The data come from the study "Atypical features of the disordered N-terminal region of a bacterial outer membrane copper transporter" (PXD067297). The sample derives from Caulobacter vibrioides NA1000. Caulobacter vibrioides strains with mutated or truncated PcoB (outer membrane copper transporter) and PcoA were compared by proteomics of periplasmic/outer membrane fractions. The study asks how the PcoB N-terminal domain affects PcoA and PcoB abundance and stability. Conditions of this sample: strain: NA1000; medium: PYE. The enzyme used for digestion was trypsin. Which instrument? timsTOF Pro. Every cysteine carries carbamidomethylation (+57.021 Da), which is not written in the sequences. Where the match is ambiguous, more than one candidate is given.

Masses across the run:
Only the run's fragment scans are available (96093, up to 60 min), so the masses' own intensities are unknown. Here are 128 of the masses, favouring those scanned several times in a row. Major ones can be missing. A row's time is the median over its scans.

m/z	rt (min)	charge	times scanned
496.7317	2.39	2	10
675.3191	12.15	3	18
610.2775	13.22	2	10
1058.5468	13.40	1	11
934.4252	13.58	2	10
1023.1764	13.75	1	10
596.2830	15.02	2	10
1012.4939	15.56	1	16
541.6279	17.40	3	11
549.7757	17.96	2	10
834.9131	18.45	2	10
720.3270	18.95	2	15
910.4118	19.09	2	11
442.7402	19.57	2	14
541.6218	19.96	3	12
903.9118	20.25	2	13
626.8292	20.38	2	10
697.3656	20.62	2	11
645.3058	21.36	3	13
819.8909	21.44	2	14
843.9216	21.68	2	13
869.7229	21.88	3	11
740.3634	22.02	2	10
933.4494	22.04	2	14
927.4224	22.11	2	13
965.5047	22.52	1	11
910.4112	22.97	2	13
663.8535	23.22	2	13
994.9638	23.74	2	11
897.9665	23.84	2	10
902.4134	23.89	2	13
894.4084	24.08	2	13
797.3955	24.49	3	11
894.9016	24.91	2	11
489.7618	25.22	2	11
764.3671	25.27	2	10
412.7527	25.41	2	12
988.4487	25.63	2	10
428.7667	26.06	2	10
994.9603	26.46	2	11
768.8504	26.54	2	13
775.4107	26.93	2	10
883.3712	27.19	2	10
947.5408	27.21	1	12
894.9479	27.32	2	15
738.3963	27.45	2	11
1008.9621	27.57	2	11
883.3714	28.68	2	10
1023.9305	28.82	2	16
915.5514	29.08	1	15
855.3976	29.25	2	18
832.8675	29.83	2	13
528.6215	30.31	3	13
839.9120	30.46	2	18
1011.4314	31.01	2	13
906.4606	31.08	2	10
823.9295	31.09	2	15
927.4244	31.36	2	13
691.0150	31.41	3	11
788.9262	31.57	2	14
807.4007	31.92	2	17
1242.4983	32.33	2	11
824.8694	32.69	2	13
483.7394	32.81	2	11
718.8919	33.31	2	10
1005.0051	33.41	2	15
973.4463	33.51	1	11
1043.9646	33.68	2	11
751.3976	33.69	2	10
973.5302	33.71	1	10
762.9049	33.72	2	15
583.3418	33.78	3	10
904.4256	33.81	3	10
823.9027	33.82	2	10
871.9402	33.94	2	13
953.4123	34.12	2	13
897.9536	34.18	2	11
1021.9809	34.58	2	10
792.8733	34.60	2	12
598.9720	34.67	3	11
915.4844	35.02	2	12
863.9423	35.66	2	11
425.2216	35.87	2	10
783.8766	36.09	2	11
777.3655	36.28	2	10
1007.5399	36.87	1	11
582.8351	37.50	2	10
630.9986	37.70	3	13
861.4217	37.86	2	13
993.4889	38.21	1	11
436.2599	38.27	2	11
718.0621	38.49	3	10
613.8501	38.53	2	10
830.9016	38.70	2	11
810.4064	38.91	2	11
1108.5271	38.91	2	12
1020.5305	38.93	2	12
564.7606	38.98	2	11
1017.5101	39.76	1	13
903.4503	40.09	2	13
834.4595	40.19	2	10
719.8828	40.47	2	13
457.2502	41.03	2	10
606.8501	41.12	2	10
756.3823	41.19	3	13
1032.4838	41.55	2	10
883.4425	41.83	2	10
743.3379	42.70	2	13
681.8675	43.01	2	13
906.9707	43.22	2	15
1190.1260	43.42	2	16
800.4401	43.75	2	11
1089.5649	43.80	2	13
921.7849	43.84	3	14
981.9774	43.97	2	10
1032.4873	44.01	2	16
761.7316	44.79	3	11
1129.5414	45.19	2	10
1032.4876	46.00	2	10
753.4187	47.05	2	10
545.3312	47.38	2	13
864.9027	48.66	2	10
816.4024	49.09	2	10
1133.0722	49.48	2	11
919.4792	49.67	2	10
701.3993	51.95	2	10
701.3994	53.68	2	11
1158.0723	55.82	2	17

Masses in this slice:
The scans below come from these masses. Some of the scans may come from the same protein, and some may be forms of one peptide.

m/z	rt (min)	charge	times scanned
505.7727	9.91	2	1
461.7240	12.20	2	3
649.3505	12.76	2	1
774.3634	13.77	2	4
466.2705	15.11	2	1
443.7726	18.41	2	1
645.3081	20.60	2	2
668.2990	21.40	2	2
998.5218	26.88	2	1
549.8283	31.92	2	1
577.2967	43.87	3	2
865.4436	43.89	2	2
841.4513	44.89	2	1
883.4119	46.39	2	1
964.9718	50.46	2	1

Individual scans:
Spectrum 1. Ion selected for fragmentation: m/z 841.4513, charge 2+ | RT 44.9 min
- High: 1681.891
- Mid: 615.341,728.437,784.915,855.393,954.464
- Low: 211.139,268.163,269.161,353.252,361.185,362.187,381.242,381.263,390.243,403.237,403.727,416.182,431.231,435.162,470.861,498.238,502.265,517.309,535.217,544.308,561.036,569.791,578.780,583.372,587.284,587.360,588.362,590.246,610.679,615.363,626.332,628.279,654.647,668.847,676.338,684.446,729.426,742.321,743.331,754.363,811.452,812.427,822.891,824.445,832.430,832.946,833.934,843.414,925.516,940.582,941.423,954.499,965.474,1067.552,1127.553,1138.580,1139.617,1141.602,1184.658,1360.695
Fragment ions:
361.19: y3
498.24: y4
742.32: y6
855.39: y7
954.46: y8
1067.55: y9
1138.58: y10
569.79: y10^2
784.92: y14^2
268.16: b3
381.24: b4
544.31: b5
615.34: b6
728.44: b7
940.58: b9
1184.66: b11
353.25: a4
832.43: prec-H2O^2
832.95: prec-NH3^2
1681.89: prec
431.23: internal PGLY
502.27: internal PGLYA
Matches: {"LPGLYAIVLDEHGER": "99%"}
From: 2-dehydro-3-deoxygluconokinase (CCNA_01110, A0A0H3C5K3)

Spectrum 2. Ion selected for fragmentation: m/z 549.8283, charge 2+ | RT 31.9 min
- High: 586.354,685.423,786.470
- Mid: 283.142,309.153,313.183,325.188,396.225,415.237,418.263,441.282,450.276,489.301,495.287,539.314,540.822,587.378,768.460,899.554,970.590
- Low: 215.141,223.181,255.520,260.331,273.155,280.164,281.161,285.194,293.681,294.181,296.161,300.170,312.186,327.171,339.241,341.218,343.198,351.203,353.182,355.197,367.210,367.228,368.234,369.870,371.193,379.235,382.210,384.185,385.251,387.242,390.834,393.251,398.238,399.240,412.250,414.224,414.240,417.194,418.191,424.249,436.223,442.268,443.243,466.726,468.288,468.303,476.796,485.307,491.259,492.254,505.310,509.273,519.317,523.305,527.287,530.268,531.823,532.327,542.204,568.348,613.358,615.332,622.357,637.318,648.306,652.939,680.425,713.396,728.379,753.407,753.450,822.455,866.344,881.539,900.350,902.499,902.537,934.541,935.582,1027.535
Fragment ions:
418.26: y4
489.30: y5
586.35: y6
293.68: y6^2
685.42: y7
786.47: y8
899.55: y9
450.28: y9^2
970.59: y10
313.18: b4
568.35: y6-H2O
768.46: y8-H2O
881.54: y9-H2O
476.80: y10-H2O^2
505.31: y11-H2O^2
396.23: b5-H2O
495.29: b6-H2O
934.54: b11-H2O
540.82: prec-H2O^2
343.20: internal GALT
355.20: internal VPAS
Matches: {"AGALTVPASALK": "99%"}
From: Sulfate/thiosulfate import ATP-binding protein CysA (cysA, Q9A7X1)

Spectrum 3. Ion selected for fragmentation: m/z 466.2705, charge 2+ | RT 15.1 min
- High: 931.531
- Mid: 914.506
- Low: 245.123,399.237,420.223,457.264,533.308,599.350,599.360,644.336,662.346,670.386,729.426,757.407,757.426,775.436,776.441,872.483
Fragment ions:
420.22: y4
533.31: y5
662.35: y6
775.44: y7
399.24: b3
599.35: b5
670.39: b6
757.43: b7
245.12: y2-NH3
644.34: y6-H2O
729.43: a7
457.26: prec-H2O^2
931.53: prec
Matches: {"RLEISASR": "99%"}
From: Sulfate/thiosulfate import ATP-binding protein CysA (cysA, Q9A7X1)

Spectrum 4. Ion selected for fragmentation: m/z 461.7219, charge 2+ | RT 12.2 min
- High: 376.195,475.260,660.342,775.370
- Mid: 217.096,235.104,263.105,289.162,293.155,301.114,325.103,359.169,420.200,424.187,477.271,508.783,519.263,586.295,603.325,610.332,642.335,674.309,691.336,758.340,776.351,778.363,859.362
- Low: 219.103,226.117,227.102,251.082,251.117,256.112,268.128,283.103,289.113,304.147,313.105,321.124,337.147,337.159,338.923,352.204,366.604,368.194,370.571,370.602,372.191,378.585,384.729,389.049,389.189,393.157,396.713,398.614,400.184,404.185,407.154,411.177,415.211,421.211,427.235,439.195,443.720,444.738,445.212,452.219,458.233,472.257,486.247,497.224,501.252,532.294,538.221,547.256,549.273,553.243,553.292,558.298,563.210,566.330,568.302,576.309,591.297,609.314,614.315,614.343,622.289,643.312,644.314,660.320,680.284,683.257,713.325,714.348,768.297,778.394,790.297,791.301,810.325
Fragment ions:
289.16: y3
376.20: y4
475.26: y5
603.33: y6
660.34: y7
775.37: y8
263.11: b2
547.26: b5
359.17: y4-NH3
458.23: y5-NH3
586.30: y6-NH3
293.16: y6-H2O^2
642.34: y7-H2O
643.31: y7-NH3
758.34: y8-NH3
235.10: a2
301.11: internal DGQ
372.19: internal GQVS
400.18: internal DGQV
Matches: {"FDGQVSGGR": "99%"}
From: Sulfate/thiosulfate import ATP-binding protein CysA (cysA, Q9A7X1)

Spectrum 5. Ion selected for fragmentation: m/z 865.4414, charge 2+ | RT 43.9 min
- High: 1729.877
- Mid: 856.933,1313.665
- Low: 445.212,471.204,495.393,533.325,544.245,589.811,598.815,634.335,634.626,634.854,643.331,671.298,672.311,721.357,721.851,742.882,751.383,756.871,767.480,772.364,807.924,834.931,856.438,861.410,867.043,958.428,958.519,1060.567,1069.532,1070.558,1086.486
Fragment ions:
958.52: y9
598.82: y11^2
634.34: y12^2
751.38: y14^2
807.92: y15^2
772.36: b7
958.43: b9
1086.49: b10
721.36: b13^2
756.87: b14^2
589.81: y11-H2O^2
742.88: y14-NH3^2
445.21: b4-H2O
856.44: prec-H2O^2
856.93: prec-NH3^2
1729.88: prec
Matches: {"DLFSAHTADQLIEAAK": "99%"}
From: 2-dehydro-3-deoxygluconokinase (CCNA_01110, A0A0H3C5K3)

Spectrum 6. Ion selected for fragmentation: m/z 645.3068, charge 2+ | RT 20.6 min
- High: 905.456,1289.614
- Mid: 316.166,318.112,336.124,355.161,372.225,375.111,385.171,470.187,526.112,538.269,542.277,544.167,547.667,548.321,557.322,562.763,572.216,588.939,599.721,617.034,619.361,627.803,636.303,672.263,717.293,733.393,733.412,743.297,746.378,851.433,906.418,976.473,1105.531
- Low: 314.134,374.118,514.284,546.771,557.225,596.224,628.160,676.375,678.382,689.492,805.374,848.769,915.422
Fragment ions:
548.32: y4
619.36: y5
676.38: y6
733.39: y7
905.46: y9
976.47: y10
1105.53: y11
314.13: b3
385.17: b4
557.23: b6
596.22: b7-H2O
636.30: prec-H2O^2
1289.61: prec
355.16: internal PEAG
470.19: internal PEAGD
Matches: {"SPEAGDGGAPLYR": "99%"}
From: 2-dehydro-3-deoxygluconokinase (CCNA_01110, A0A0H3C5K3)

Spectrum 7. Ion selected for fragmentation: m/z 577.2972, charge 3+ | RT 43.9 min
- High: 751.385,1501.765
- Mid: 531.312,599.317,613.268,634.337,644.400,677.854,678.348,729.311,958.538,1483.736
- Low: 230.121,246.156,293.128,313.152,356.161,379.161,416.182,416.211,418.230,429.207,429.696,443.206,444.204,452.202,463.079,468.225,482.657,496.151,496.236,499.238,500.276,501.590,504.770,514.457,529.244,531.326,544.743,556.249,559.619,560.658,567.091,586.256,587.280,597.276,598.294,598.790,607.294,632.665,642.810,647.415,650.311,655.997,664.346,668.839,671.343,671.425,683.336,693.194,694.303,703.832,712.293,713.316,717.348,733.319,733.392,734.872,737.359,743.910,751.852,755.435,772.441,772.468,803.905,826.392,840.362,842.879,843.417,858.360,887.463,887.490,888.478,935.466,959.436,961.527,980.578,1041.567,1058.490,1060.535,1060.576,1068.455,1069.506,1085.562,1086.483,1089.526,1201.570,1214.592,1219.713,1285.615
The same neutral mass as scan 5, in a different charge state and at about the same time. Recurring here: scan 5's b10, y9, y12^2 and y14^2.
Fragment ions:
418.23: y4
531.31: y5
644.40: y6
772.47: y7
887.49: y8
958.54: y9
634.34: y12^2
677.85: y13^2
1501.77: y14
751.39: y14^2
1086.48: b10
755.44: y7-NH3
1041.57: y10-H2O
668.84: y13-H2O^2
1483.74: y14-H2O
1068.46: b10-H2O
1058.49: a10
443.21: internal FSAH
Matches: {"DLFSAHTADQLIEAAK": "99%"}
From: 2-dehydro-3-deoxygluconokinase (CCNA_01110, A0A0H3C5K3)

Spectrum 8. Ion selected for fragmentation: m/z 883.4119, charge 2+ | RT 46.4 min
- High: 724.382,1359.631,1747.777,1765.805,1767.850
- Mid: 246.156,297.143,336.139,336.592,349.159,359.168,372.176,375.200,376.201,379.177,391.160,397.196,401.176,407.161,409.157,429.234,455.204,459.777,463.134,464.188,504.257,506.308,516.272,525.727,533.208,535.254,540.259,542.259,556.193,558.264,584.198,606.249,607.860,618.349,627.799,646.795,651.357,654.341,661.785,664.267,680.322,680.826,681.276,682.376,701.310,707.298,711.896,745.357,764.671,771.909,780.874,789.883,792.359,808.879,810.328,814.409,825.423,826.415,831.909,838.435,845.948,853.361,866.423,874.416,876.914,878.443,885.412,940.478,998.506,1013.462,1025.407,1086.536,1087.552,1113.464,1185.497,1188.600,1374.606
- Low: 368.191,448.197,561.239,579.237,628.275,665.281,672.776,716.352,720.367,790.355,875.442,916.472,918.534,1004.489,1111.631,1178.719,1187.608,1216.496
Fragment ions:
246.16: y2
540.26: y4
724.38: y6
825.42: y7
1086.54: y9
1359.63: y12
680.32: y12^2
336.14: b3
464.19: b5
1113.46: b11
535.25: y9-NH3^2
808.88: y15-H2O^2
1025.41: b10-NH3
1765.81: prec
Matches: {"MGFAGDTFNTAIYMAR": "90%"}
From: 2-dehydro-3-deoxygluconokinase (CCNA_01110, A0A0H3C5K3)

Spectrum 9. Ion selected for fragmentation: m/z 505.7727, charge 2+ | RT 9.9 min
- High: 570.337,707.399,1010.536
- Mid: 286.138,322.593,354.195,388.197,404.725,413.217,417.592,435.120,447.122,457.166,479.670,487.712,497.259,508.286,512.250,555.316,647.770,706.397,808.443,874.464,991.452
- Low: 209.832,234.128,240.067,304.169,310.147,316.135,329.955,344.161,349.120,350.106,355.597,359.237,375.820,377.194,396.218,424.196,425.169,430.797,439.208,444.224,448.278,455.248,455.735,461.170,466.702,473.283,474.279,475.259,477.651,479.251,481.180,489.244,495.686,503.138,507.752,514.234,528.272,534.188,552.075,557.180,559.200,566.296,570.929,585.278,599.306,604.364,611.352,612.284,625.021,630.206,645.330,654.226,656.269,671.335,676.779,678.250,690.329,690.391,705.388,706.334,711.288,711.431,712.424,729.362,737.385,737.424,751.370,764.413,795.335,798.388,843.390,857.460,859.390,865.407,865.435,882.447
Fragment ions:
359.24: y3
473.28: y4
570.34: y5
707.40: y6
808.44: y7
404.73: y7^2
455.25: y8^2
286.14: b3-H2O
497.26: prec-NH3^2
1010.54: prec
Matches: {"TTTHPNALR": "99%"}
From: Tryptophan halogenase superfamily protein (CCNA_01023, A0A0H3C756)

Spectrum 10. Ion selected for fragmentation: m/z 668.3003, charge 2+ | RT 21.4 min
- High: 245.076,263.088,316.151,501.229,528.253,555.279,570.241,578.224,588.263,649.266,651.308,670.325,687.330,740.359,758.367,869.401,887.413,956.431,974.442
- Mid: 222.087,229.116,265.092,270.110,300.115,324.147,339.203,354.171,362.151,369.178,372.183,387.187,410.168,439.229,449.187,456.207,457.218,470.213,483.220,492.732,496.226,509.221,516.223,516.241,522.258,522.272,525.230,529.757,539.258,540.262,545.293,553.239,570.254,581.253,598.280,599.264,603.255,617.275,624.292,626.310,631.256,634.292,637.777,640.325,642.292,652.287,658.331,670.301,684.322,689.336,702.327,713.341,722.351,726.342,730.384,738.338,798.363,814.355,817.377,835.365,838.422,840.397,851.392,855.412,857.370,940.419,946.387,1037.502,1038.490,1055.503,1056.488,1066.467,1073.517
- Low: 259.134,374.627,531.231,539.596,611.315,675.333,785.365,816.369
Fragment ions:
263.09: y2
362.15: y3
449.19: y4
578.22: y5
649.27: y6
835.37: y8
372.18: b4
501.23: b5
588.26: b6
687.33: b7
758.37: b8
887.41: b9
974.44: b10
1073.52: b11
245.08: y2-H2O
631.26: y6-H2O
946.39: y9-H2O
483.22: b5-H2O
570.25: b6-H2O
670.30: b7-NH3
740.36: b8-H2O
869.40: b9-H2O
956.43: b10-H2O
1055.50: b11-H2O
1056.49: b11-NH3
229.12: internal VE
316.15: internal ESV
387.19: internal ESVA
Matches: {"AAQTESVAESVED": "99%"}
From: N5-carboxyaminoimidazole ribonucleotide mutase (purE, A0A0H3CC72)

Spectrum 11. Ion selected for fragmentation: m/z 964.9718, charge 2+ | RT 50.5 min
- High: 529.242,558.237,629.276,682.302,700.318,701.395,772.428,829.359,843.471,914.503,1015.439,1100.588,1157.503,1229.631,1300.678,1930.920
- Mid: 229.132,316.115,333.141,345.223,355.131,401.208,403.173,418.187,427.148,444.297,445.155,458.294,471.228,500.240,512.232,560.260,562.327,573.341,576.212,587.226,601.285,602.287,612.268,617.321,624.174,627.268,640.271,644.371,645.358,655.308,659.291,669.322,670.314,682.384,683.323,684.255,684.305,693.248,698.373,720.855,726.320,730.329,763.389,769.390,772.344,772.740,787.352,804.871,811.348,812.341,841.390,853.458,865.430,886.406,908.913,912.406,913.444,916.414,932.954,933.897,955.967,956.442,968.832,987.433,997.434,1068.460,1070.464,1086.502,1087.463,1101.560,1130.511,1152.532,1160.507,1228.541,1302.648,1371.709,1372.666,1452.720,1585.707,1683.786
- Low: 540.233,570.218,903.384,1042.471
Fragment ions:
345.22: y3
444.30: y4
573.34: y5
644.37: y6
701.40: y7
772.43: y8
843.47: y9
914.50: y10
1100.59: y11
1229.63: y12
1300.68: y13
1371.71: y14
445.16: b4
558.24: b5
629.28: b6
700.32: b7
829.36: b8
1015.44: b9
1157.50: b11
1228.54: b12
1683.79: b17
229.13: y2-NH3
427.15: b4-H2O
540.23: b5-H2O
682.30: b7-H2O
811.35: b8-H2O
997.43: b9-H2O
1068.46: b10-H2O
601.29: a6
955.97: prec-H2O^2
956.44: prec-NH3^2
316.12: internal AED
Matches: {"EAEDLAAEWAAAGAEVVAR": "99%"}
From: 2-dehydro-3-deoxygluconokinase (CCNA_01110, A0A0H3C5K3)

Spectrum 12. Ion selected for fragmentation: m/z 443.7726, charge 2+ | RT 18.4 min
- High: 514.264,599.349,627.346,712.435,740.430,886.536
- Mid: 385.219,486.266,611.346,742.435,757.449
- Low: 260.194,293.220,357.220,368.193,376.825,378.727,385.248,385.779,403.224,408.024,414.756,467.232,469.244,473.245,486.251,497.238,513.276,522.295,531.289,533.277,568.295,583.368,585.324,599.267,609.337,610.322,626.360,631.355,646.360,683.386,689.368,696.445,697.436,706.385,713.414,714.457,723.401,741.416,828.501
Fragment ions:
260.19: y2
631.36: y5
385.22: b3
514.26: b4
627.35: b5
740.43: b6
712.44: y6-H2O
713.41: y6-NH3
368.19: b3-NH3
497.24: b4-NH3
609.34: b5-H2O
610.32: b5-NH3
723.40: b6-NH3
357.22: a3
486.27: a4
599.35: a5
886.54: prec
Matches: {"RVEELLK": "95%"}
From: Sulfate/thiosulfate import ATP-binding protein CysA (cysA, Q9A7X1)

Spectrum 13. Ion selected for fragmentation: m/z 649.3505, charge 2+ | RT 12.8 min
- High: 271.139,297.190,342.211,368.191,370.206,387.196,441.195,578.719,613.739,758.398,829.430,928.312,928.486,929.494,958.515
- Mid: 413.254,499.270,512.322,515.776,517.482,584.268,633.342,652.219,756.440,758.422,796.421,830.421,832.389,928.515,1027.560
Fragment ions:
758.40: y6
829.43: y7
928.49: y8
1027.56: y9
271.14: b4
370.21: b5
796.42: b9
342.21: a5
Matches: {"AAGAVVAQQQAQR": "90%"}
From: Nickel/cobalt transporter regulator (CCNA_02205, A0A0H3C9T6)

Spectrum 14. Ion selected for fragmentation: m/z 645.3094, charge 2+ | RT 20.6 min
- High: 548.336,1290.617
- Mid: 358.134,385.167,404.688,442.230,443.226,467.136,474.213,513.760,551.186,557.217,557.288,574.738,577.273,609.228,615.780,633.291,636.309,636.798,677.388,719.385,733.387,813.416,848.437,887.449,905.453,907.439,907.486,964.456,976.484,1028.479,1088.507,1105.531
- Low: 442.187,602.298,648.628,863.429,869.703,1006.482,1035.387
Same precursor as scan 6 and at about the same time. Shared peaks include scan 6's b4, b6, y7, y9, y10 and y11.
Fragment ions:
733.39: y7
848.44: y8
905.45: y9
976.48: y10
1105.53: y11
385.17: b4
442.19: b5
557.22: b6
887.45: y9-H2O
1088.51: y11-NH3
636.31: prec-H2O^2
636.80: prec-NH3^2
Matches: {"SPEAGDGGAPLYR": "80%", "anything else": "20%"}
From: 2-dehydro-3-deoxygluconokinase (CCNA_01110, A0A0H3C5K3), if the peptide is right

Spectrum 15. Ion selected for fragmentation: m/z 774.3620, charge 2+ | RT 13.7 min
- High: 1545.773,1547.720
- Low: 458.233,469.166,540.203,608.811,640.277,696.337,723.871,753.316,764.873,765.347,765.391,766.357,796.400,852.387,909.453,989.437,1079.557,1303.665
Fragment ions:
458.23: y4
696.34: y6
909.45: y8
1079.56: y10
608.81: y11^2
1303.67: y12
469.17: b4
540.20: b5
753.32: b7
852.39: b8
989.44: b9
765.35: prec-H2O^2
1547.72: prec
Matches: {"DESHAVNVHTPEGR": "90%"}
From: 2-dehydro-3-deoxygluconokinase (CCNA_01110, A0A0H3C5K3)

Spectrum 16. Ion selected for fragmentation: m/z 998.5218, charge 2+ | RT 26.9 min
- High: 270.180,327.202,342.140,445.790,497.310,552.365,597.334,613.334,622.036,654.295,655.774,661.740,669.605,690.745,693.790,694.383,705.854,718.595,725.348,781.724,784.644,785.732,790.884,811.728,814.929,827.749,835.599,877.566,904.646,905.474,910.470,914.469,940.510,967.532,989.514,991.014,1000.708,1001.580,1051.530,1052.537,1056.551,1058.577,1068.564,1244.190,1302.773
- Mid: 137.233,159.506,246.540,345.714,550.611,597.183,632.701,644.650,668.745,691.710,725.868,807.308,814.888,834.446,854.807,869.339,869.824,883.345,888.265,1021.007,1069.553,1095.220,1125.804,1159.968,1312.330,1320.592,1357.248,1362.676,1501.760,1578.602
Fragment ions:
597.33: y5
694.38: y6
1056.55: y10
270.18: b3
497.31: b5
940.51: b9
1068.56: b11
910.47: y8-H2O
1051.53: b11-NH3
989.51: prec-H2O^2
327.20: internal VVQ
Matches: {"AVVVQTENVGAPHPYTVSK": "90%"}
From: Tryptophan halogenase superfamily protein (CCNA_01023, A0A0H3C756)

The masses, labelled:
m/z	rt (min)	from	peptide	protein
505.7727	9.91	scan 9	TTTHPNALR	Tryptophan halogenase superfamily protein (A0A0H3C756)
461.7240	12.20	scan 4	FDGQVSGGR	cysA
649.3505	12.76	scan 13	AAGAVVAQQQAQR	Nickel/cobalt transporter regulator (A0A0H3C9T6)
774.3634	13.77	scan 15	DESHAVNVHTPEGR	2-dehydro-3-deoxygluconokinase (A0A0H3C5K3)
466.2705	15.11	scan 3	RLEISASR	cysA
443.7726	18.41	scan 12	RVEELLK	cysA
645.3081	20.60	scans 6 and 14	SPEAGDGGAPLYR	2-dehydro-3-deoxygluconokinase (A0A0H3C5K3)
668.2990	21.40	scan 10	AAQTESVAESVED	purE
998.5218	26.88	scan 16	AVVVQTENVGAPHPYTVSK	Tryptophan halogenase superfamily protein (A0A0H3C756)
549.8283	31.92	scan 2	AGALTVPASALK	cysA
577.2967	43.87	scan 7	DLFSAHTADQLIEAAK	2-dehydro-3-deoxygluconokinase (A0A0H3C5K3)
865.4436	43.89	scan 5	DLFSAHTADQLIEAAK	2-dehydro-3-deoxygluconokinase (A0A0H3C5K3)
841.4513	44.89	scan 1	LPGLYAIVLDEHGER	2-dehydro-3-deoxygluconokinase (A0A0H3C5K3)
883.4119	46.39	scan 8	MGFAGDTFNTAIYMAR	2-dehydro-3-deoxygluconokinase (A0A0H3C5K3)
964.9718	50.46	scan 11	EAEDLAAEWAAAGAEVVAR	2-dehydro-3-deoxygluconokinase (A0A0H3C5K3)

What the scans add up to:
- Scans 1, 5, 6, 7, 8, 11 and 15: 6 peptides of 2-dehydro-3-deoxygluconokinase (CCNA_01110, A0A0H3C5K3). These scans cover residues 15-43, 85-99, 112-127 and 209-241 of its 308 residues. Scan 14 may belong here too.
- Scans 2, 3, 4 and 12: 4 peptides of Sulfate/thiosulfate import ATP-binding protein CysA (cysA, Q9A7X1). These scans cover residues 116-122, 243-251, 254-265 and 310-317 of its 339 residues.
- Scans 9 and 16: 2 peptides of Tryptophan halogenase superfamily protein (CCNA_01023, A0A0H3C756). These scans cover residues 2-10 and 248-266 of its 516 residues.